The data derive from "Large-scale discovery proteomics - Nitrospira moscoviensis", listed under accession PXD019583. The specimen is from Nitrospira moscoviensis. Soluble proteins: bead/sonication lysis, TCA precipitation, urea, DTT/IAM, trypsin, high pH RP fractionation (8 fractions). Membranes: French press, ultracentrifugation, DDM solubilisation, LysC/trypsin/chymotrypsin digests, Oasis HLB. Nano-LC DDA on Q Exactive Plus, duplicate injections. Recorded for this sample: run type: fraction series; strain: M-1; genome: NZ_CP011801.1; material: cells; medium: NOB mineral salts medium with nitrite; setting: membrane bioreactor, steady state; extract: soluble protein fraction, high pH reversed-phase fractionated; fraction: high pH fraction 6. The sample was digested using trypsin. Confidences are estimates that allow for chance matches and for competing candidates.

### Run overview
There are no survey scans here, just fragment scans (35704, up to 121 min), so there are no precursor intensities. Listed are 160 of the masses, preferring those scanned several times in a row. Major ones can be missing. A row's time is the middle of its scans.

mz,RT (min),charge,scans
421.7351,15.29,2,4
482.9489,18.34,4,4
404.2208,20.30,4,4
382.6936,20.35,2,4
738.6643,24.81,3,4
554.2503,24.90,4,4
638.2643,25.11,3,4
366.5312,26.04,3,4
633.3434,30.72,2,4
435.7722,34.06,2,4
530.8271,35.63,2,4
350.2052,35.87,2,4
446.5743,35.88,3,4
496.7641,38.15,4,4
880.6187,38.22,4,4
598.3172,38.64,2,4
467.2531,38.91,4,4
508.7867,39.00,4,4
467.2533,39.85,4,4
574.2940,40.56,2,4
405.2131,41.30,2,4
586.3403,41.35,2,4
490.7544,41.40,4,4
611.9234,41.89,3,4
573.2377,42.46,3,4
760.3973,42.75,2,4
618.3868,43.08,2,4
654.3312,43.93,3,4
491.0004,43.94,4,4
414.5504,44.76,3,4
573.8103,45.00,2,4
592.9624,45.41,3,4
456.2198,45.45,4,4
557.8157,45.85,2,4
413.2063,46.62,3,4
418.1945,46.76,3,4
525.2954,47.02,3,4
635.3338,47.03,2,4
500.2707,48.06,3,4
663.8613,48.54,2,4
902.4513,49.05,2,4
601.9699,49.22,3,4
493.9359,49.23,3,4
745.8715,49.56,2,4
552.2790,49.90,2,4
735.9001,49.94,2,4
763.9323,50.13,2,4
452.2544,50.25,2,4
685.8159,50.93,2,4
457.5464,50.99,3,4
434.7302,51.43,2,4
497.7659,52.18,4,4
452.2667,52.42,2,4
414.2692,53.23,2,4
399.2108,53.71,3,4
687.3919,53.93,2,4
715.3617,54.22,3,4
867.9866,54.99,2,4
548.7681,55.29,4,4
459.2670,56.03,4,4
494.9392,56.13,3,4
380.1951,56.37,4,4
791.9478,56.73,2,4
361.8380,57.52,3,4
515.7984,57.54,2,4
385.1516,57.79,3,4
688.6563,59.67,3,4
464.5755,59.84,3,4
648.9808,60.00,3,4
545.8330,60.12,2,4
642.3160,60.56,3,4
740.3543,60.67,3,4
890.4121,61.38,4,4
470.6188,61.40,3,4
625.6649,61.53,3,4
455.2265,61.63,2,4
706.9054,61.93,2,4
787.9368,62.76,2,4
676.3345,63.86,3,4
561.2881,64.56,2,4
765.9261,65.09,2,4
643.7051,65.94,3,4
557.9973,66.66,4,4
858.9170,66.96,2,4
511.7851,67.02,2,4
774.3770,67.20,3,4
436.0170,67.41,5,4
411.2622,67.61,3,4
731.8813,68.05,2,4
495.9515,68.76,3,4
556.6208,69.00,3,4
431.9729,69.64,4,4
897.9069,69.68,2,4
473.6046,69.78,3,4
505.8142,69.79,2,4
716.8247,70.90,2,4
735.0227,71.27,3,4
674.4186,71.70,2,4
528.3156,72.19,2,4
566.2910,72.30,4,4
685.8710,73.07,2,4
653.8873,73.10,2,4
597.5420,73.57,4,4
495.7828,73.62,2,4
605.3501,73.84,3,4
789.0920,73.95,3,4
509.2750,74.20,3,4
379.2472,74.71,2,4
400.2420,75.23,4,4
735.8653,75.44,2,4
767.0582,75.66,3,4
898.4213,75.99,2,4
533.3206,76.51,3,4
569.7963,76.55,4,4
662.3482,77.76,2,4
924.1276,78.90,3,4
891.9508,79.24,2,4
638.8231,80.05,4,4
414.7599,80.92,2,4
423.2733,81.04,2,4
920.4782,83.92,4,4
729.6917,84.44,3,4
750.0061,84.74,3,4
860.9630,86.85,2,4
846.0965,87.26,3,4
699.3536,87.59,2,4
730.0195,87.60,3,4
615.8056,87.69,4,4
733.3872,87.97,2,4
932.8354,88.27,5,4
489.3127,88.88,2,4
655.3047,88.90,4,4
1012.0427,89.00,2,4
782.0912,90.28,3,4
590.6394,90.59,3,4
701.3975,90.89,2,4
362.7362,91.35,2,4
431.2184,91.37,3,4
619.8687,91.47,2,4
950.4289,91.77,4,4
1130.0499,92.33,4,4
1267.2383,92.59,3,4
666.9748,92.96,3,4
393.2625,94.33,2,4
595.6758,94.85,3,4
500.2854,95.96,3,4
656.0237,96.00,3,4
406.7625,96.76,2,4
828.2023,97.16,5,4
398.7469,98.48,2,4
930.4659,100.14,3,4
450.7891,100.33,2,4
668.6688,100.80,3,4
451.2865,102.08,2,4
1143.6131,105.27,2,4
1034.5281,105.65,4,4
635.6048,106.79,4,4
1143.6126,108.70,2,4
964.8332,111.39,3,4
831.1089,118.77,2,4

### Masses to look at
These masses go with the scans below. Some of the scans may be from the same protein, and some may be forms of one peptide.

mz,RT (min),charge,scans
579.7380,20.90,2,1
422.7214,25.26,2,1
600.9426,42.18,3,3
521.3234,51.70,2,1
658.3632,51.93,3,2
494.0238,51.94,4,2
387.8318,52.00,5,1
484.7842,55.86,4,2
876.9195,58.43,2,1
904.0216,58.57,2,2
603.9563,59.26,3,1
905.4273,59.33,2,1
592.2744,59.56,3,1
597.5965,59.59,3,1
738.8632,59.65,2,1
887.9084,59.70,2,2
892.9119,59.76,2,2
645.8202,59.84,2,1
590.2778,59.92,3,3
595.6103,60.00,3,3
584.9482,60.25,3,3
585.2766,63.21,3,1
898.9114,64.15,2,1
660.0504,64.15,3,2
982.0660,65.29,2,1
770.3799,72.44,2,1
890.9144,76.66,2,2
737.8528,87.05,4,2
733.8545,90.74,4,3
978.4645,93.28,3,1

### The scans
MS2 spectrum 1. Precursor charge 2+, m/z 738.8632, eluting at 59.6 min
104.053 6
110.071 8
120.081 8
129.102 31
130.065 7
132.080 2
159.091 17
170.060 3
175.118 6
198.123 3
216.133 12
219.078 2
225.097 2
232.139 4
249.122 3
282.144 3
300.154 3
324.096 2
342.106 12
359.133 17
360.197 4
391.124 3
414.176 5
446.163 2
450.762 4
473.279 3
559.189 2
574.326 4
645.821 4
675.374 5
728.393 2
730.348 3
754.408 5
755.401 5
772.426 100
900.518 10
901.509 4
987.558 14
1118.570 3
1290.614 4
Proposed peptide: WGDMSKPTTLQGR - 0.99
Protein: Uncharacterized protein (NITMOv2_4475, A0A0K2GIZ3)
Matched peaks:
y1	175.118
y2	232.139
y3	360.197
y4	473.279
y5	574.326
y6	675.374
y7	772.426
y8	900.518
y8 2+	450.762
y9	987.558
y12 2+	645.821
b3	359.133
y7-H2O	754.408
y7-NH3	755.401
b5-H2O	559.189
p-NH3 2+	730.348
int. SK-H2O	198.123
int. SK	216.133
int. MS	219.078
int. PTT-H2O	282.144
int. PTT	300.154
int. GDMS	391.124
immonium M	104.053
immonium W	159.091

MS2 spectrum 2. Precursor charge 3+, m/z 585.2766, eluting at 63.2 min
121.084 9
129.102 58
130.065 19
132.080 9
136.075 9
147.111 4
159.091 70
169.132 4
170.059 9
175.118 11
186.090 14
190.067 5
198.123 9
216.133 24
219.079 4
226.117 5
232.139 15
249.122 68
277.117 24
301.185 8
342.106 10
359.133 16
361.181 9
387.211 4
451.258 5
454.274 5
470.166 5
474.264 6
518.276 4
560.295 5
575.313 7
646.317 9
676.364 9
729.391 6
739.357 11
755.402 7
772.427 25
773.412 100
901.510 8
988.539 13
Proposed peptide: FEWGDMSKPTTLQ[Deamidated]GR - 0.99
Protein: Uncharacterized protein (NITMOv2_4475, A0A0K2GIZ3)
Matched peaks:
y1	175.118
y2	232.139
y3	361.181
y4	474.264
y5	575.313
y6	676.364
y7	773.412
y7 2+	387.211
y8	901.510
y8 2+	451.258
y9	988.539
y10 2+	560.295
y12 2+	646.317
y13 2+	739.357
b2	277.117
y7-H2O	755.402
a2	249.122
int. SK-H2O	198.123
int. SK	216.133
int. MS	219.079
int. WGD	359.133
immonium W	159.091

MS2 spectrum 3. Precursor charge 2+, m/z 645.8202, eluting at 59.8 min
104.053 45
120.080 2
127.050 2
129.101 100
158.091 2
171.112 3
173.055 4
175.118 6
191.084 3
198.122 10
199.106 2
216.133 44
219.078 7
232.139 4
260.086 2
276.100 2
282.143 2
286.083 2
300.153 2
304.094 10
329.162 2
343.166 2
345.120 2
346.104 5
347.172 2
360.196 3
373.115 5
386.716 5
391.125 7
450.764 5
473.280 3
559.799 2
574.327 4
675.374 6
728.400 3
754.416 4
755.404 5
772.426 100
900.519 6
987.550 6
Relative to scan 1, this peptide measures about 186.09 Da lighter. The peaks in common include scan 1's y3, y4, y5, y6, y7, y8, y8 2+ and y9.
Proposed peptide: GDMSKPTTLQGR - 0.99
Protein: Uncharacterized protein (NITMOv2_4475, A0A0K2GIZ3)
Matched peaks:
y1	175.118
y2	232.139
y3	360.196
y4	473.280
y5	574.327
y6	675.374
y7	772.426
y7 2+	386.716
y8	900.519
y8 2+	450.764
y9	987.550
y10 2+	559.799
b2	173.055
b3	304.094
b4	391.125
y1-NH3	158.091
y3-NH3	343.166
y7-H2O	754.416
y7-NH3	755.404
b3-H2O	286.083
b4-H2O	373.115
a3	276.100
int. PT-CO	171.112
int. MS-CO	191.084
int. SK-H2O	198.122
int. PT	199.106
int. SK	216.133
int. MS	219.078
int. PTT-H2O	282.143
int. PTT	300.153
int. MSK-H2O	329.162
int. MSK	347.172
immonium M	104.053

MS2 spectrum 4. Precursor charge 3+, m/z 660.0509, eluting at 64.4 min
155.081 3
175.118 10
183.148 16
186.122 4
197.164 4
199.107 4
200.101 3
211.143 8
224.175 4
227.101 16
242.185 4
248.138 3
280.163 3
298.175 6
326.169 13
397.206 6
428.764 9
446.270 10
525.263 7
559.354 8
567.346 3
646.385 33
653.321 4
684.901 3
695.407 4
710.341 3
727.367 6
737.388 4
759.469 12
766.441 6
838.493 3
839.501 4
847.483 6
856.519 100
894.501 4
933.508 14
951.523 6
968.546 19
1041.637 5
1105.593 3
Proposed peptide: unidentified

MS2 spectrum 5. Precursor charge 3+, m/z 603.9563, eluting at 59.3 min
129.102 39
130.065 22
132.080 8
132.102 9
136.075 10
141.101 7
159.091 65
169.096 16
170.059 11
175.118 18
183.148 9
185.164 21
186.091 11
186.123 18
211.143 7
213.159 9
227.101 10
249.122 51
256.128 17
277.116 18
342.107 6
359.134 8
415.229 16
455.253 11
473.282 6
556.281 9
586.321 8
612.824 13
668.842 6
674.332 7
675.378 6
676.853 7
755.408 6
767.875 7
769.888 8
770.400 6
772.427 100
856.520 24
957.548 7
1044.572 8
Compared with scan 2, this peptide measures about 56.04 Da heavier. The peaks in common include scan 2's b2 and y1. Shifted by that mass, divided by the ion's charge: that scan's y8 to 957.548, y9 to 1044.572, y12 2+ to 674.332.
Proposed peptide: FEWGDMSK[Carbamidomethyl]PTTLQGR - 0.75 or another sequence or form - 0.25
Protein: Uncharacterized protein (NITMOv2_4475, A0A0K2GIZ3), if the peptide is right
Matched peaks:
y1	175.118
y4	473.282
y6	675.378
y7	772.427
y8	957.548
y9	1044.572
y12 2+	674.332
b2	277.116
y7-NH3	755.408
a2	249.122
int. WGD	359.134
immonium W	159.091

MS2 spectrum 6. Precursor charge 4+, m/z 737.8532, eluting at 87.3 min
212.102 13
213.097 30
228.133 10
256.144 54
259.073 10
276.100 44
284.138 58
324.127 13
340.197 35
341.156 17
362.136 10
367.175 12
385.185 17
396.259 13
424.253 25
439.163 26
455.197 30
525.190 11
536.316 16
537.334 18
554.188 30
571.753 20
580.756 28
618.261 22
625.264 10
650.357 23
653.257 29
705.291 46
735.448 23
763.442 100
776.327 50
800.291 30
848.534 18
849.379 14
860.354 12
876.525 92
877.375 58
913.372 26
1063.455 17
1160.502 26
Proposed peptide: M[Oxidation]QYDVM[Oxidation]IPGGKPVGGLIPWTASYNQGH - 0.99
Protein: Uncharacterized protein (NITMOv2_4475, A0A0K2GIZ3)
Matched peaks:
y2	213.097
y3	341.156
y4	455.197
y5	618.261
y6	705.291
y7	776.327
y8	877.375
y9	1063.455
y10	1160.502
y10 2+	580.756
b2	276.100
b3	439.163
b4	554.188
b5	653.257
b6	800.291
b7	913.372
y3-NH3	324.127
y8-NH3	860.354
y10-H2O 2+	571.753
b2-CH4SO	212.102
b2-NH3	259.073
b7-CH4SO	849.379
a5	625.264
int. GGL	228.133
int. PW-CO	256.144
int. PW	284.138
int. PGGK	340.197
int. DVM[Oxidation]	362.136
int. PWT-H2O	367.175
int. PWT	385.185
int. PVGGL	424.253
int. PGGKPV	536.316
int. PVGGLI	537.334

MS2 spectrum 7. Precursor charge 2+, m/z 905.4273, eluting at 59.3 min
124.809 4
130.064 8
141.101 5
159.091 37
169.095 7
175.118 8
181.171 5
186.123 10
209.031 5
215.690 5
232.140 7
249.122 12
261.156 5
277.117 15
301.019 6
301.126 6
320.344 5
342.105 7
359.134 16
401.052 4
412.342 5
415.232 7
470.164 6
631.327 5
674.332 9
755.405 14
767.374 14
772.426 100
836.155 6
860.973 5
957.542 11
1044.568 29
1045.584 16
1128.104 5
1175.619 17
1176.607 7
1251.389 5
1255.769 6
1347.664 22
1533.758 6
Relative to scan 2, the neutral mass is about 56.03 Da heavier. Recurring here: scan 2's b2, y1 and y2. Moved by the same mass, divided by the ion's charge: scan 2's y8 to 957.542, y9 to 1044.568, y12 2+ to 674.332, y13 2+ to 767.374.
Proposed peptide: FEWGDMSK[Carbamidomethyl]PTTLQGR - 0.75 or another sequence or form - 0.25
Protein: Uncharacterized protein (NITMOv2_4475, A0A0K2GIZ3), if the peptide is right
Matched peaks:
y1	175.118
y2	232.140
y7	772.426
y8	957.542
y9	1044.568
y10	1175.619
y12	1347.664
y12 2+	674.332
y13	1533.758
y13 2+	767.374
b2	277.117
y7-NH3	755.405
a2	249.122
int. WGD	359.134
immonium W	159.091

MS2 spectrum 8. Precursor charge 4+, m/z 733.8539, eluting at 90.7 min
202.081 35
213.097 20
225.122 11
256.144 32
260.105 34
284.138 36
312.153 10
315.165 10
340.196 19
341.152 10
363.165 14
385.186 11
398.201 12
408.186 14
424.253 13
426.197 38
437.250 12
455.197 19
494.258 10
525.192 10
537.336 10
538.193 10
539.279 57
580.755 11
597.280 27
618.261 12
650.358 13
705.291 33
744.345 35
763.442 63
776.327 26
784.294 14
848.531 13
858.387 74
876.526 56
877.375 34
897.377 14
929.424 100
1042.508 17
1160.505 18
Compared with scan 6, the neutral mass is about 16.00 Da lighter. Shared peaks include that scan's y3, y4, y5, y6, y7, y8, y10 and y10 2+. Moved by the same mass: scan 6's b2 to 260.105, b4 to 538.193, b6 to 784.294, b7 to 897.377.
Proposed peptide: MQYDVM[Oxidation]IPGGKPVGGLIPWTASYNQGH - 0.90
Protein: Uncharacterized protein (NITMOv2_4475, A0A0K2GIZ3)
Matched peaks:
y2	213.097
y3	341.152
y4	455.197
y5	618.261
y6	705.291
y7	776.327
y8	877.375
y10	1160.505
y10 2+	580.755
b2	260.105
b4	538.193
b6	784.294
b7	897.377
int. PGGK	340.196
int. PWT	385.186
int. PVGGL	424.253
int. PGGKP	437.250
int. PVGGLI	537.336

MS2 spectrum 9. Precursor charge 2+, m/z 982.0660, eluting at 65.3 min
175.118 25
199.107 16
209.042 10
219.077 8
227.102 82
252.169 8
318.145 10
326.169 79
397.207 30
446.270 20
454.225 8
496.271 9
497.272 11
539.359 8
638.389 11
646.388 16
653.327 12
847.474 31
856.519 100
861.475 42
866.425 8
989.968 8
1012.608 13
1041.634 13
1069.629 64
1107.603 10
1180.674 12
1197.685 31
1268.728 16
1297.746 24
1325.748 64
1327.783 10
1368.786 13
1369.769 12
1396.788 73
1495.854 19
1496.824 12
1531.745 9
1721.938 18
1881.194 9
Proposed peptide: KLPEVAGAQGK[Formyl]PLSISALR - 0.90
Protein: Uncharacterized protein (NITMOv2_4475, A0A0K2GIZ3)
Matched peaks:
y1	175.118
y4	446.270
y6	646.388
y8	856.519
y9	1012.608
y10	1069.629
y11	1197.685
y12	1268.728
y13	1325.748
y14	1396.788
y15	1495.854
y17	1721.938
y17 2+	861.475
b6	638.389
b11	1107.603
y11-NH3	1180.674
int. PE-CO	199.107
int. PE	227.102
int. PEV	326.169
int. PEVA	397.207
int. PEVAG	454.225

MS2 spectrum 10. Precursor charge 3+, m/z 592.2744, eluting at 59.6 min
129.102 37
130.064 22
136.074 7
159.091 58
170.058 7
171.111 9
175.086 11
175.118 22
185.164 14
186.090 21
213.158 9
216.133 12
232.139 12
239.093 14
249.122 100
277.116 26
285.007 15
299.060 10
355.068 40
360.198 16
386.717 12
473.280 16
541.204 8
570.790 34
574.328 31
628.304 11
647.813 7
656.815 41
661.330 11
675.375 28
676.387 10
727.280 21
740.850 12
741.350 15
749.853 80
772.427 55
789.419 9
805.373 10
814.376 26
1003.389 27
Relative to scan 2, this peptide measures about 20.99 Da heavier. The peaks in common include scan 2's b2, y1 and y2. Moved by the same mass, divided by the ion's charge: scan 2's y12 2+ to 656.815, y13 2+ to 749.853.
Proposed peptide: FEWGDMSKPTTLQGR, carrying a sodium ion in place of a proton (+21.982 Da) at an undetermined site - 0.90
Protein: Uncharacterized protein (NITMOv2_4475, A0A0K2GIZ3)
Matched peaks:
y1	175.118
y2	232.139
y3	360.198
y4	473.280
y5	574.328
y6	675.375
y7	772.427
y7 2+	386.717
y11 2+	628.304
y12 2+	656.815
y13 2+	749.853
y14 2+	814.376
b2	277.116
b8	1003.389
y12-H2O 2+	647.813
y13-H2O 2+	740.850
y14-H2O 2+	805.373
a2	249.122
int. SK	216.133
immonium W	159.091
y13-H2O 2+ M+1	741.350

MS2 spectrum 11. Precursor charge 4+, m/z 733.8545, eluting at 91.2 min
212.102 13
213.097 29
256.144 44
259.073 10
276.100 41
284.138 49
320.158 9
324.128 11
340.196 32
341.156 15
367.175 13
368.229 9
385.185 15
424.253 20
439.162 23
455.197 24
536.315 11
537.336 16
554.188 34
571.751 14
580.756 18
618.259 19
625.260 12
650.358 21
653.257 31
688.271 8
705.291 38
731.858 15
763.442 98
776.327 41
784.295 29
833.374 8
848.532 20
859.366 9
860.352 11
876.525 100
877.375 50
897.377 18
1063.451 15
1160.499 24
The same precursor as scan 8 and at about the same time. A modification may sit on another residue here, which would move the fragments between the two sites. The peaks in common include scan 8's y3, y4, y5, y6, y7, y8, y10 and y10 2+.
Proposed peptide: M[Oxidation]QYDVMIPGGKPVGGLIPWTASYNQGH - 0.99
Protein: Uncharacterized protein (NITMOv2_4475, A0A0K2GIZ3)
Matched peaks:
y2	213.097
y3	341.156
y4	455.197
y5	618.259
y6	705.291
y7	776.327
y8	877.375
y9	1063.451
y10	1160.499
y10 2+	580.756
b2	276.100
b3	439.162
b4	554.188
b5	653.257
b6	784.295
b7	897.377
y3-NH3	324.128
y6-NH3	688.271
y8-H2O	859.366
y8-NH3	860.352
y10-H2O 2+	571.751
b2-CH4SO	212.102
b2-NH3	259.073
a5	625.260
int. PW-CO	256.144
int. PW	284.138
int. PGGK	340.196
int. PWT-H2O	367.175
int. PWT	385.185
int. PVGGL	424.253
int. PGGKPV	536.315
int. PVGGLI	537.336

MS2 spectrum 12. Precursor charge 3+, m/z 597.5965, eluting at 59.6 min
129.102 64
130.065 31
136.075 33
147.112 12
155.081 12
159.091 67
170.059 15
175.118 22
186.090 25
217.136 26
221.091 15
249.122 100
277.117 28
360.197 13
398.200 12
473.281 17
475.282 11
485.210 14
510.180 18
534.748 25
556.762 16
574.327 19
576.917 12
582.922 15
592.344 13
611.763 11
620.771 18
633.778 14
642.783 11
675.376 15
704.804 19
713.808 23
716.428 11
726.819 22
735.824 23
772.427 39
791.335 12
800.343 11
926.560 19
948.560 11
Relative to scan 10, the neutral mass is about 15.97 Da heavier. Recurring here: scan 10's b2, y1, y3, y4, y5, y6 and y7.
Proposed peptide: FEWGDMSKPTTLQGR, carrying a calcium ion in place of two protons (+37.947 Da) at an undetermined site - 0.90
Protein: Uncharacterized protein (NITMOv2_4475, A0A0K2GIZ3)
Matched peaks:
y1	175.118
y3	360.197
y4	473.281
y5	574.327
y6	675.376
y7	772.427
b2	277.117
b8 2+	510.180
a2	249.122
immonium W	159.091

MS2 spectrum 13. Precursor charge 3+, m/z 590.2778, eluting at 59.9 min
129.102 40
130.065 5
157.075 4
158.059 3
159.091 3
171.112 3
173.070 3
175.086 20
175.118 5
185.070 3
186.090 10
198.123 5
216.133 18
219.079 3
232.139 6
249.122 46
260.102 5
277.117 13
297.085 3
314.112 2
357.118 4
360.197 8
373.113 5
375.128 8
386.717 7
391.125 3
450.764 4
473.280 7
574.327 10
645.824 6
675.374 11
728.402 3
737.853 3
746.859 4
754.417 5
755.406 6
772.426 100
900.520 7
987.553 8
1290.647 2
Relative to scan 10, this peptide measures about 5.99 Da lighter. Recurring here: scan 10's y1, y2, y3, y4, y5, y6, y7 and y7 2+. Moved by the same mass, divided by the ion's charge: scan 10's y13 2+ to 746.859.
Proposed peptide: FEWGDM[Oxidation]SKPTTLQGR - 0.85 or FEW[Oxidation]GDMSKPTTLQGR - 0.15
The peaks do not settle the modification site.
Protein: Uncharacterized protein (NITMOv2_4475, A0A0K2GIZ3)
Matched peaks, assuming the first:
y1	175.118
y2	232.139
y3	360.197
y4	473.280
y5	574.327
y6	675.374
y7	772.426
y7 2+	386.717
y8	900.520
y8 2+	450.764
y9	987.553
y13 2+	746.859
b2	277.117
y7-H2O	754.417
y7-NH3	755.406
y13-H2O 2+	737.853
a2	249.122
int. SK-H2O	198.123
int. SK	216.133
immonium W	159.091

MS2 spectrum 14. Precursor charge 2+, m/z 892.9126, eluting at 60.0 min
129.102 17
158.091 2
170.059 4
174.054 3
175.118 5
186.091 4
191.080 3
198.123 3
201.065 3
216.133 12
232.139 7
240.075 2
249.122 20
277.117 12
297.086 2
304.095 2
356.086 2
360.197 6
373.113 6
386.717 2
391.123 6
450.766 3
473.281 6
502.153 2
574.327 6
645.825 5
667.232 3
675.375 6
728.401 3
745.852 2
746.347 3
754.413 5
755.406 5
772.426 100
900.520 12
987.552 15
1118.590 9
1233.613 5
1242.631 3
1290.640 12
Compared with scan 12, the neutral mass is about 5.96 Da lighter. Shared peaks include scan 12's b2, y1, y3, y4, y5, y6 and y7.
Proposed peptide: FEW[Dioxidation]GDMSKPTTLQGR - 0.90
Protein: Uncharacterized protein (NITMOv2_4475, A0A0K2GIZ3)
Matched peaks:
y1	175.118
y2	232.139
y3	360.197
y4	473.281
y5	574.327
y6	675.375
y7	772.426
y7 2+	386.717
y8	900.520
y8 2+	450.766
y9	987.552
y10	1118.590
y11	1233.613
y12	1290.640
y12 2+	645.825
b2	277.117
b5	667.232
y1-NH3	158.091
y7-H2O	754.413
y7-NH3	755.406
y13-H2O 2+	745.852
y13-NH3 2+	746.347
a2	249.122
int. SK-H2O	198.123
int. SK	216.133
int. GDM	304.095
int. W[Dioxidation]GD	391.123

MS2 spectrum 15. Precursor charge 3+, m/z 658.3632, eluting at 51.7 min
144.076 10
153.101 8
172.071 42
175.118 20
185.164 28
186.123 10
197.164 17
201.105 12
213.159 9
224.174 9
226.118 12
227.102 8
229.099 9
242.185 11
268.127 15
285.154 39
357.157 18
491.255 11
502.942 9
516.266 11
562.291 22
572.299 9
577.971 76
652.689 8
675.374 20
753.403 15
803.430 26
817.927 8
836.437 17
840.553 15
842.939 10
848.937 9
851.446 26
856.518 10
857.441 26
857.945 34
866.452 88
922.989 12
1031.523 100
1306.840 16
Proposed peptide: KLPEVAGAQGKPLSISALR with a calcium ion in place of two protons (+37.947 Da); the site is not settled - 0.40 or another sequence or form - 0.60
Protein: Uncharacterized protein (NITMOv2_4475, A0A0K2GIZ3), if the peptide is right
Matched peaks:
y1	175.118
y8	856.518
y16 2+	817.927
y17 2+	866.452
y17 3+	577.971
y18 2+	922.989
b2	242.185
y17-H2O 2+	857.441
y17-NH3 2+	857.945
b2-H2O	224.174
p-NH3 3+	652.689

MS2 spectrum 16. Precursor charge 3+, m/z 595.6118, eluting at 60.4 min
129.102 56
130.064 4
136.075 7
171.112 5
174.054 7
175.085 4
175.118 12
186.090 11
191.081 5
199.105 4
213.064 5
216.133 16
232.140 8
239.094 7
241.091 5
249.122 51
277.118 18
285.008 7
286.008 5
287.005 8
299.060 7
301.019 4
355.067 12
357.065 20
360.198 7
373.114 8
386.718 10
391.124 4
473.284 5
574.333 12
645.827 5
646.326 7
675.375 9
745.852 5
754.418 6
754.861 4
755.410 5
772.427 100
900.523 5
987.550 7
The same neutral mass as scan 14, at another charge and at about the same time. The peaks in common include that scan's y4, y5, y6, y7, y7 2+, y8, y9 and y12 2+.
Proposed peptide: FEW[Dioxidation]GDMSKPTTLQGR - 0.90
Protein: Uncharacterized protein (NITMOv2_4475, A0A0K2GIZ3)
Matched peaks:
y1	175.118
y2	232.140
y3	360.198
y4	473.284
y5	574.333
y6	675.375
y7	772.427
y7 2+	386.718
y8	900.523
y9	987.550
y12 2+	645.827
y13 2+	754.861
b2	277.118
y7-H2O	754.418
y7-NH3	755.410
y13-H2O 2+	745.852
a2	249.122
int. PT-CO	171.112
int. PT	199.105
int. SK	216.133
int. W[Dioxidation]GD	391.124
y12 2+ M+1	646.326

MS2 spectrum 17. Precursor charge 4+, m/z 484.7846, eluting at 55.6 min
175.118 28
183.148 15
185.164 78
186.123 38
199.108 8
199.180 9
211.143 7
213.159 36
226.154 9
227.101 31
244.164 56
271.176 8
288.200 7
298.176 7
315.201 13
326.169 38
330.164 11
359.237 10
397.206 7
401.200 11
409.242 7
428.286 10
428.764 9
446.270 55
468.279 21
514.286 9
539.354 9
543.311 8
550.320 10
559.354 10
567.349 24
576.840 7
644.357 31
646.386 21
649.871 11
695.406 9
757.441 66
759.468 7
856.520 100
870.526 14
Against scan 9, this peptide measures about 27.01 Da lighter. The peaks in common include scan 9's y1, y4, y6 and y8.
Proposed peptide: KLPEVAGAQ[Deamidated]GKPLSISALR - 0.90
Protein: Uncharacterized protein (NITMOv2_4475, A0A0K2GIZ3)
Matched peaks:
y1	175.118
y2	288.200
y3	359.237
y4	446.270
y5	559.354
y6	646.386
y7	759.468
y8	856.520
y8 2+	428.764
y13 2+	649.871
b4	468.279
b5	567.349
b7	695.406
y2-NH3	271.176
y11-H2O 2+	576.840
a5	539.354
int. PLS	298.176
int. PEV	326.169
int. PEVA	397.206

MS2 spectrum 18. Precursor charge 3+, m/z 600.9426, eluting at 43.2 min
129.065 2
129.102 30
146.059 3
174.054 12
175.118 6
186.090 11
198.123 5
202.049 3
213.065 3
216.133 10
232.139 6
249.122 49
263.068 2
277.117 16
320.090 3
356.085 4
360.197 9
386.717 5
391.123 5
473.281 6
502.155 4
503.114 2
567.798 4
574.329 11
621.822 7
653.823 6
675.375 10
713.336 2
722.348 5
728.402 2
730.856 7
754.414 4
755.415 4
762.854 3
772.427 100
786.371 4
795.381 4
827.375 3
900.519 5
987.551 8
Against scan 16, this peptide measures about 15.99 Da heavier. Recurring here: that scan's y3, y4, y5, y6, y7, y7 2+, y8 and y9. Shifted by that mass, divided by the ion's charge: scan 16's y12 2+ to 653.823, y13 2+ to 762.854.
Proposed peptide: FEW[Dioxidation]GDM[Oxidation]SKPTTLQGR - 0.90
Protein: Uncharacterized protein (NITMOv2_4475, A0A0K2GIZ3)
Matched peaks:
y1	175.118
y2	232.139
y3	360.197
y4	473.281
y5	574.329
y6	675.375
y7	772.427
y7 2+	386.717
y8	900.519
y9	987.551
y10 2+	567.798
y12 2+	653.823
y13 2+	762.854
y14 2+	827.375
b2	277.117
y7-H2O	754.414
y12-CH4SO 2+	621.822
y13-CH4SO 2+	730.856
y14-CH4SO 2+	795.381
a2	249.122
int. SK-H2O	198.123
int. SK	216.133
int. DM[Oxidation]	263.068
int. GDM[Oxidation]	320.090
int. W[Dioxidation]GD	391.123

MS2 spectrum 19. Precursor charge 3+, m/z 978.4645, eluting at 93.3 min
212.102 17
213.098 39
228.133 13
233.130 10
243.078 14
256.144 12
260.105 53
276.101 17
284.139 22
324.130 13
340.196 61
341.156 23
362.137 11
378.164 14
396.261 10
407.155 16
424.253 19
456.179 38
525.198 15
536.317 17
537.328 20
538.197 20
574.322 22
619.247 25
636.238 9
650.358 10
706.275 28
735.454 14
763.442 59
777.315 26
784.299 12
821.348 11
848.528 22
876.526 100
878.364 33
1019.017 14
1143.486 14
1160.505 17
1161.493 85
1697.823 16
Against scan 11, this peptide measures about 0.98 Da heavier. Recurring here: that scan's b6, y2 and y3. Moved by the same mass: that scan's y4 to 456.179, y5 to 619.247, y6 to 706.275, y7 to 777.315, y8 to 878.364.
Proposed peptide: MQYDVM[Oxidation]IPGGKPVGGLIPWTASYN[Deamidated]QGH - 0.95
Protein: Uncharacterized protein (NITMOv2_4475, A0A0K2GIZ3)
Matched peaks:
y2	213.098
y3	341.156
y4	456.179
y5	619.247
y6	706.275
y7	777.315
y8	878.364
y10	1161.493
y16	1697.823
y20 2+	1019.017
b2	260.105
b4	538.197
b6	784.299
y3-NH3	324.130
y10-H2O	1143.486
b2-NH3	243.078
int. PGG	212.102
int. GGL	228.133
int. PW-CO	256.144
int. PW	284.139
int. PGGK	340.196
int. DVM[Oxidation]	362.137
int. YDV	378.164
int. QYD	407.155
int. PVGGL	424.253
int. YDVM[Oxidation]	525.198
int. PGGKPV	536.317

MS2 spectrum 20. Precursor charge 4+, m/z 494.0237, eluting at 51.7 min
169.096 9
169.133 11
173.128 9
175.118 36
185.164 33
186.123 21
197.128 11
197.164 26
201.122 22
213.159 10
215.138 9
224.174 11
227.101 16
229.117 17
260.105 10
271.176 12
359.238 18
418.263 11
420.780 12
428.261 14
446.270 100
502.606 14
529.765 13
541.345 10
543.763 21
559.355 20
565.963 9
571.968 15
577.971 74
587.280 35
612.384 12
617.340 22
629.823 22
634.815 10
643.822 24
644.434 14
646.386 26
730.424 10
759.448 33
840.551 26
Proposed peptide: KLPEVAGAQGKPLSISALR and a calcium ion in place of two protons (+37.947 Da), position not fixed by the fragments - 0.40 or another sequence or form - 0.60
Protein: Uncharacterized protein (NITMOv2_4475, A0A0K2GIZ3), if the peptide is right
Matched peaks:
y1	175.118
y3	359.238
y4	446.270
y5	559.355
y6	646.386
y17 3+	577.971
y2-NH3	271.176
y4-H2O	428.261
y5-H2O	541.345
b2-H2O	224.174
b5-H2O	587.280
int. LS-CO	173.128
int. GK	186.123
int. LS	201.122

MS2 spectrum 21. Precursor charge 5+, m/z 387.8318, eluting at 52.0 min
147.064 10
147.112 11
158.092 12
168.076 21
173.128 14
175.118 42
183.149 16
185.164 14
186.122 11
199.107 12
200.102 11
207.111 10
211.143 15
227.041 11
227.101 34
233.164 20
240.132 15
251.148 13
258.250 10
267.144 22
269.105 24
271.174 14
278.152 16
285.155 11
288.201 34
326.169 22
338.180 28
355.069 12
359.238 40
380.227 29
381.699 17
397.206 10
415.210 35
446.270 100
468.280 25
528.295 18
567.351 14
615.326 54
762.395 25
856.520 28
Against scan 17, the neutral mass is about 0.99 Da lighter. The peaks in common include scan 17's b4, b5, y1, y2, y3, y4 and y8.
Proposed peptide: KLPEVAGAQGKPLSISALR - 0.90
Protein: Uncharacterized protein (NITMOv2_4475, A0A0K2GIZ3)
Matched peaks:
y1	175.118
y2	288.201
y3	359.238
y4	446.270
y8	856.520
b4	468.280
b5	567.351
y1-NH3	158.092
y2-NH3	271.174
int. AGA	200.102
int. PEV	326.169
int. PEVA	397.206
Probably co-isolated: QGVLFSLHMK [z=3] - y1 147.112, y2 278.152, b3 285.155, y3 415.210, y4 528.295, y5 615.326, y6 762.395

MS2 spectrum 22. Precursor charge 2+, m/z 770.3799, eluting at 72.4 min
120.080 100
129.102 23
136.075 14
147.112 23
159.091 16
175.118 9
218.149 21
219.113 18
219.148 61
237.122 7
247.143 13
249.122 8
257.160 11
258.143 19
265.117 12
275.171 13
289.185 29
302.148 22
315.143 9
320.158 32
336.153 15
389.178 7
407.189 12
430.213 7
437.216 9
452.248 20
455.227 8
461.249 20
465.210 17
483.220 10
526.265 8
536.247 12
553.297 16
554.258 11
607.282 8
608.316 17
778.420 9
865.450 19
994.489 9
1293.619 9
Proposed peptide: VFGGNAESGLFWQK - 0.99
Protein: Uncharacterized protein (NITMOv2_4475, A0A0K2GIZ3)
Matched peaks:
y1	147.112
y2	275.171
y3	461.249
y4	608.316
y6	778.420
y7	865.450
y8	994.489
y12	1293.619
b2	247.143
y1-H2O	129.102
y2-H2O	257.160
y2-NH3	258.143
a2	219.148
int. WQ	315.143
immonium F	120.080
immonium W	159.091

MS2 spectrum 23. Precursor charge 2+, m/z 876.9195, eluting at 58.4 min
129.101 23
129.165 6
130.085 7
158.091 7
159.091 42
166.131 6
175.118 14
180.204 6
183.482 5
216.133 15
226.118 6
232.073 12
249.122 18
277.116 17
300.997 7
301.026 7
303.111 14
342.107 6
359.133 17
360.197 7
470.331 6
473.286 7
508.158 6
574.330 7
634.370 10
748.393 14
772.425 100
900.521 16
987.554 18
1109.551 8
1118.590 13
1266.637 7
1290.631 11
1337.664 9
Compared with scan 2, this peptide measures about 0.98 Da lighter. Recurring here: that scan's b2 and y1. Shifted by that mass: that scan's y3 to 360.197, y4 to 473.286, y5 to 574.330, y7 to 772.425, y8 to 900.521.
Proposed peptide: FEWGDMSKPTTLQGR - 0.99
Protein: Uncharacterized protein (NITMOv2_4475, A0A0K2GIZ3)
Matched peaks:
y1	175.118
y3	360.197
y4	473.286
y5	574.330
y7	772.425
y8	900.521
y9	987.554
y10	1118.590
y12	1290.631
b2	277.116
y1-NH3	158.091
a2	249.122
int. SK	216.133
int. WGD	359.133
immonium W	159.091

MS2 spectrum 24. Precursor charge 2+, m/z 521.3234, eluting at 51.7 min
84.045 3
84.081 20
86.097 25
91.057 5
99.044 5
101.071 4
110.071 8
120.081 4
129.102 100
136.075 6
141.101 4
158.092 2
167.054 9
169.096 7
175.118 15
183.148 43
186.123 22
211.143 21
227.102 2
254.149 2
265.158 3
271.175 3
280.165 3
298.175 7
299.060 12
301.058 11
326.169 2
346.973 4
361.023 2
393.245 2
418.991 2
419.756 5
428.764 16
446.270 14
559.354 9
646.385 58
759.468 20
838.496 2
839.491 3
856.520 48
Compared with scan 21, this peptide measures about 893.49 Da lighter. The peaks in common include that scan's y1, y4 and y8.
Proposed peptide: GKPLSISALR - 0.99
Protein: Uncharacterized protein (NITMOv2_4475, A0A0K2GIZ3)
Matched peaks:
y1	175.118
y4	446.270
y5	559.354
y6	646.385
y7	759.468
y8	856.520
y8 2+	428.764
b2	186.123
y1-NH3	158.092
y2-NH3	271.175
y8-NH3	839.491
y8-H2O 2+	419.756
b2-NH3	169.096
int. PL-CO	183.148
int. PL	211.143
int. PLS-H2O	280.165
int. PLS	298.175
immonium K-NH3	84.081
immonium L/I	86.097

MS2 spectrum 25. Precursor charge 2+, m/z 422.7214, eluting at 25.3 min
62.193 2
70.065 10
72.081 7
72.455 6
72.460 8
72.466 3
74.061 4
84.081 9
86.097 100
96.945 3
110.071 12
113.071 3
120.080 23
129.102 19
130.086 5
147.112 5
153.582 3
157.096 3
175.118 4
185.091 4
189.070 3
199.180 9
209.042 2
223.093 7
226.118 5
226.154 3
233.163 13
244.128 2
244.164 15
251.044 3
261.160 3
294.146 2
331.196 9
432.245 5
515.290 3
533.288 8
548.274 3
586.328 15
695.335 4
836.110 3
Proposed peptide: [Gln->pyro-Glu]-QSLTTSPK - 0.99
Protein: Uncharacterized protein (NITMOv2_4475, A0A0K2GIZ3)
Matched peaks:
y1	147.112
y2	244.164
y3	331.196
y4	432.245
y5	533.288
y1-H2O	129.102
y1-NH3	130.086
y2-H2O	226.154
b3-H2O	294.146
int. SP-CO	157.096
int. SP	185.091
immonium P	70.065
immonium T	74.061
immonium K-NH3	84.081
immonium L/I	86.097

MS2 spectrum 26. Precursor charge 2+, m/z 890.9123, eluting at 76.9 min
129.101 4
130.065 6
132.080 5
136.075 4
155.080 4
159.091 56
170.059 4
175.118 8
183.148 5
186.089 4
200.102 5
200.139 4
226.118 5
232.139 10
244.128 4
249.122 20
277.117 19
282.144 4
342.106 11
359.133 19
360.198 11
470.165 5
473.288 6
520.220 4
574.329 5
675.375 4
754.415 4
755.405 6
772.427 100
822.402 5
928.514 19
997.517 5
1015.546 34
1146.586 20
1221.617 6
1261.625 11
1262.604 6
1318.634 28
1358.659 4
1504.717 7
Against scan 23, the neutral mass is about 27.99 Da heavier. The peaks in common include scan 23's b2, y1, y3, y5 and y7. Shifted by that mass: that scan's y8 to 928.514, y9 to 1015.546, y10 to 1146.586, y12 to 1318.634.
Proposed peptide: FEWGDMSK[Formyl]PTTLQGR - 0.90
Protein: Uncharacterized protein (NITMOv2_4475, A0A0K2GIZ3)
Matched peaks:
y1	175.118
y2	232.139
y3	360.198
y5	574.329
y6	675.375
y7	772.427
y8	928.514
y9	1015.546
y10	1146.586
y11	1261.625
y12	1318.634
y13	1504.717
b2	277.117
b4	520.220
y7-H2O	754.415
y7-NH3	755.405
a2	249.122
int. SK[Formyl]-H2O	226.118
int. SK[Formyl]	244.128
int. WGD	359.133
immonium W	159.091

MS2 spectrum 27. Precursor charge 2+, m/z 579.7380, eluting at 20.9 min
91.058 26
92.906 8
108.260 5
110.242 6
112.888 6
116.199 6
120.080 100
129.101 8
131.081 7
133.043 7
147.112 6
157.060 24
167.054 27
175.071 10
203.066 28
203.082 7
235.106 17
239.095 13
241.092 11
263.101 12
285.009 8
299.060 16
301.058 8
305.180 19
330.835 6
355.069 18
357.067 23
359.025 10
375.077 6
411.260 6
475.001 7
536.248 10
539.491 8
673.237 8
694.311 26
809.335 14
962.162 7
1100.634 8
Proposed peptide: SDFDSAC[Carbamidomethyl]ASAK - 0.99
Protein: Uncharacterized protein (NITMOv2_4475, A0A0K2GIZ3)
Matched peaks:
y1	147.112
y3	305.180
y5	536.248
y7	694.311
y8	809.335
b2	203.066
y1-H2O	129.101
a2	175.071
immonium F	120.080
immonium C(cam)	133.043

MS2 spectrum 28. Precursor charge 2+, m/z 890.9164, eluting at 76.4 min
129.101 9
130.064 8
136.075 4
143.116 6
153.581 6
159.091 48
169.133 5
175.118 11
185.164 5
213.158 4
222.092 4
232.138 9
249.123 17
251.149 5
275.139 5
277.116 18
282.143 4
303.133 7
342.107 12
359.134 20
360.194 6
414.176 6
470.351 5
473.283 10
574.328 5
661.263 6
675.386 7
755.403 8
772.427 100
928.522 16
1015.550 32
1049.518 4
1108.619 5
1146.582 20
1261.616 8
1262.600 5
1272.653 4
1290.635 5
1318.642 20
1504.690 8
The same precursor as scan 26 and at about the same time. Recurring here: that scan's y6, y7, y8, y9, y10, y11, y12 and y13.
Proposed peptide: FEWGDMSK[Formyl]PTTLQGR - 0.90
Protein: Uncharacterized protein (NITMOv2_4475, A0A0K2GIZ3)
Matched peaks:
y1	175.118
y2	232.138
y3	360.194
y4	473.283
y5	574.328
y6	675.386
y7	772.427
y8	928.522
y9	1015.550
y10	1146.582
y11	1261.616
y12	1318.642
y13	1504.690
b2	277.116
y7-NH3	755.403
a2	249.123
int. WGD	359.134
immonium W	159.091

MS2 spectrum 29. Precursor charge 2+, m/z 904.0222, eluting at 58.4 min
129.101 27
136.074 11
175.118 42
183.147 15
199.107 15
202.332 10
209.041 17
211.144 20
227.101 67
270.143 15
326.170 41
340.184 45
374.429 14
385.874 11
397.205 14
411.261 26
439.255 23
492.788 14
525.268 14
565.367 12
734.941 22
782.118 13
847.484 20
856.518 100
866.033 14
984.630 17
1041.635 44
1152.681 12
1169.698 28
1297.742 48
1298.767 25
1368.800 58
Relative to scan 21, the neutral mass is about 128.09 Da lighter. Shared peaks include that scan's y1 and y8. Moved by the same mass: scan 21's b4 to 340.184 (b3 here), b5 to 439.255 (b4 here).
Proposed peptide: LPEVAGAQGKPLSISALR - 0.99
Protein: Uncharacterized protein (NITMOv2_4475, A0A0K2GIZ3)
Matched peaks:
y1	175.118
y8	856.518
y9	984.630
y10	1041.635
y11	1169.698
y13	1297.742
y14	1368.800
y17 2+	847.484
b2	211.144
b3	340.184
b4	439.255
y11-NH3	1152.681
a2	183.147
a4	411.261
int. PE-CO	199.107
int. PE	227.101
int. PEV	326.170
int. PEVA	397.205
int. PEVAGA	525.268

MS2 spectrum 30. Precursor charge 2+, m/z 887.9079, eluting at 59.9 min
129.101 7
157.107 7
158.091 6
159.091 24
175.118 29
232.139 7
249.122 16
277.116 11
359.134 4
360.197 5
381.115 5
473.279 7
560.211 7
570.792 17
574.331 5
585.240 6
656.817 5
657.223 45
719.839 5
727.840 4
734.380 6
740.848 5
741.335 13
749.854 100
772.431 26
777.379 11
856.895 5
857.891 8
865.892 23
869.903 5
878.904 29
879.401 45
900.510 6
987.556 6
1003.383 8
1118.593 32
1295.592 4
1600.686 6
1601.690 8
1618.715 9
Same neutral mass as scan 10, in a different charge state and at about the same time. Recurring here: scan 10's y1, y2, y3, y4, y5, y7, y12 2+ and y13 2+.
Proposed peptide: FEWGDMSKPTTLQGR with a sodium ion in place of a proton (+21.982 Da) (unlocalised) - 0.90
Protein: Uncharacterized protein (NITMOv2_4475, A0A0K2GIZ3)
Matched peaks:
y1	175.118
y2	232.139
y3	360.197
y4	473.279
y5	574.331
y7	772.431
y8	900.510
y9	987.556
y10	1118.593
y12 2+	656.817
y13 2+	749.854
b2	277.116
b5	657.223
b8	1003.383
b14	1600.686
y1-H2O	157.107
y1-NH3	158.091
y12-NH3	1295.592
y13-H2O 2+	740.848
y13-NH3 2+	741.335
a2	249.122
p-H2O 2+	878.904
p-NH3 2+	879.401
int. WGD[Cation:Na]	381.115
immonium W	159.091
b14 M+1	1601.690

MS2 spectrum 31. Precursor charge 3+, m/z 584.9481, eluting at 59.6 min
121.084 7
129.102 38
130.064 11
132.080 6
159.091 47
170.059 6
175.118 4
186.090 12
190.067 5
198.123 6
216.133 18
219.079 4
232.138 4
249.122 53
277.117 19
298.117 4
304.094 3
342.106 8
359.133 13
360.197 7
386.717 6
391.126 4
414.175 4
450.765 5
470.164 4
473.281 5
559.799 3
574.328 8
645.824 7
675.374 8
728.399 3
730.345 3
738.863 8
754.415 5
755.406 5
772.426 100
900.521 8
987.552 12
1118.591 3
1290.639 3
Same neutral mass as scan 23, in a different charge state. Shared peaks include that scan's y3, y4, y5, y7, y8, y9, y10 and y12.
Proposed peptide: FEWGDMSKPTTLQGR - 0.99
Protein: Uncharacterized protein (NITMOv2_4475, A0A0K2GIZ3)
Matched peaks:
y1	175.118
y2	232.138
y3	360.197
y4	473.281
y5	574.328
y6	675.374
y7	772.426
y7 2+	386.717
y8	900.521
y8 2+	450.765
y9	987.552
y10	1118.591
y10 2+	559.799
y12	1290.639
y12 2+	645.824
y13 2+	738.863
b2	277.117
y7-H2O	754.415
y7-NH3	755.406
y13-NH3 2+	730.345
a2	249.122
int. SK-H2O	198.123
int. SK	216.133
int. MS	219.079
int. GDM	304.094
int. WGD	359.133
int. GDMS	391.126
immonium W	159.091

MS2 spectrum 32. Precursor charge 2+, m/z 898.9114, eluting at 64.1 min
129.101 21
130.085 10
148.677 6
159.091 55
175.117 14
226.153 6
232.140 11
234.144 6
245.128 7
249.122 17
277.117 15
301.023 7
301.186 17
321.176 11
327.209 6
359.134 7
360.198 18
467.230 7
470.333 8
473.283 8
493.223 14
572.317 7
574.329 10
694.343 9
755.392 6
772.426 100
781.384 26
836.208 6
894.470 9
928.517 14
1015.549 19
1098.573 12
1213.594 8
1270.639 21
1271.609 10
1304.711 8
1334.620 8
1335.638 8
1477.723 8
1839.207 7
Relative to scan 28, this peptide measures about 15.99 Da heavier. Shared peaks include that scan's y1, y2, y3, y4, y5, y7, y8 and y9. Moved by the same mass: that scan's y12 to 1334.620.
Proposed peptide: FEWGDM[Oxidation]SK[Formyl]PTTLQGR - 0.90
Protein: Uncharacterized protein (NITMOv2_4475, A0A0K2GIZ3)
Matched peaks:
y1	175.117
y2	232.140
y3	360.198
y4	473.283
y5	574.329
y7	772.426
y8	928.517
y9	1015.549
y12	1334.620
b2	277.117
y12-CH4SO	1270.639
a2	249.122
int. WGD	359.134
immonium W	159.091

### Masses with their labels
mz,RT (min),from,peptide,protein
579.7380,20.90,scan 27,SDFDSAC[Carbamidomethyl]ASAK,Uncharacterized protein (A0A0K2GIZ3)
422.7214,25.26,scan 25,[Gln->pyro-Glu]-QSLTTSPK,Uncharacterized protein (A0A0K2GIZ3)
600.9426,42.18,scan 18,FEW[Dioxidation]GDM[Oxidation]SKPTTLQGR,Uncharacterized protein (A0A0K2GIZ3)
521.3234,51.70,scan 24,GKPLSISALR,Uncharacterized protein (A0A0K2GIZ3)
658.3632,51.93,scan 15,KLPEVAGAQGKPLSISALR with a calcium ion in place of two protons (+37.947 Da) (unlocalised) (only a guess),"Uncharacterized protein (A0A0K2GIZ3), if the peptide is right"
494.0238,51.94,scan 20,"KLPEVAGAQGKPLSISALR, carrying a calcium ion in place of two protons (+37.947 Da) at an undetermined site (only a guess)","Uncharacterized protein (A0A0K2GIZ3), if the peptide is right"
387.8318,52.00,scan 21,KLPEVAGAQGKPLSISALR,Uncharacterized protein (A0A0K2GIZ3)
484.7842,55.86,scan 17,KLPEVAGAQ[Deamidated]GKPLSISALR,Uncharacterized protein (A0A0K2GIZ3)
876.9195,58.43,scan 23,FEWGDMSKPTTLQGR,Uncharacterized protein (A0A0K2GIZ3)
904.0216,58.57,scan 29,LPEVAGAQGKPLSISALR,Uncharacterized protein (A0A0K2GIZ3)
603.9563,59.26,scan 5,FEWGDMSK[Carbamidomethyl]PTTLQGR (uncertain),"Uncharacterized protein (A0A0K2GIZ3), if the peptide is right"
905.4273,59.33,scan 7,FEWGDMSK[Carbamidomethyl]PTTLQGR (uncertain),"Uncharacterized protein (A0A0K2GIZ3), if the peptide is right"
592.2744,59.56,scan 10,FEWGDMSKPTTLQGR with a sodium ion in place of a proton (+21.982 Da); the site is not settled,Uncharacterized protein (A0A0K2GIZ3)
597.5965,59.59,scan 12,"FEWGDMSKPTTLQGR plus a calcium ion in place of two protons (+37.947 Da), site not determined",Uncharacterized protein (A0A0K2GIZ3)
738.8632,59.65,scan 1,WGDMSKPTTLQGR,Uncharacterized protein (A0A0K2GIZ3)
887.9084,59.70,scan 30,"FEWGDMSKPTTLQGR plus a sodium ion in place of a proton (+21.982 Da), site not determined",Uncharacterized protein (A0A0K2GIZ3)
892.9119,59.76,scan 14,FEW[Dioxidation]GDMSKPTTLQGR,Uncharacterized protein (A0A0K2GIZ3)
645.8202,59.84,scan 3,GDMSKPTTLQGR,Uncharacterized protein (A0A0K2GIZ3)
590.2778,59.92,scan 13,FEWGDM[Oxidation]SKPTTLQGR (site uncertain),Uncharacterized protein (A0A0K2GIZ3)
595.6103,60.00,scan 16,FEW[Dioxidation]GDMSKPTTLQGR,Uncharacterized protein (A0A0K2GIZ3)
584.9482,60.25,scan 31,FEWGDMSKPTTLQGR,Uncharacterized protein (A0A0K2GIZ3)
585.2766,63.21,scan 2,FEWGDMSKPTTLQ[Deamidated]GR,Uncharacterized protein (A0A0K2GIZ3)
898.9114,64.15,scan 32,FEWGDM[Oxidation]SK[Formyl]PTTLQGR,Uncharacterized protein (A0A0K2GIZ3)
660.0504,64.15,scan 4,unknown,-
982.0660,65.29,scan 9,KLPEVAGAQGK[Formyl]PLSISALR,Uncharacterized protein (A0A0K2GIZ3)
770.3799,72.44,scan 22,VFGGNAESGLFWQK,Uncharacterized protein (A0A0K2GIZ3)
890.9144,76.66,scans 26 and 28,FEWGDMSK[Formyl]PTTLQGR,Uncharacterized protein (A0A0K2GIZ3)
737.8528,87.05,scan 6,M[Oxidation]QYDVM[Oxidation]IPGGKPVGGLIPWTASYNQGH,Uncharacterized protein (A0A0K2GIZ3)
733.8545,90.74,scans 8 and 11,M[Oxidation]QYDVMIPGGKPVGGLIPWTASYNQGH,Uncharacterized protein (A0A0K2GIZ3)
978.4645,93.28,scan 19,MQYDVM[Oxidation]IPGGKPVGGLIPWTASYN[Deamidated]QGH,Uncharacterized protein (A0A0K2GIZ3)

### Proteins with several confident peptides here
- Scans 1, 2, 3, 6, 8, 9, 10, 11, 12, 13, 14, 16, 17, 18, 19, 21, 22, 23, 24, 25, 26, 27, 28, 29, 30, 31 and 32: 10 peptides of Uncharacterized protein (NITMOv2_4475, A0A0K2GIZ3). These scans cover residues 34-48, 65-78, 141-159, 167-185 and 192-218 of its 218 residues. Scans 5, 7, 15 and 20 may belong here too.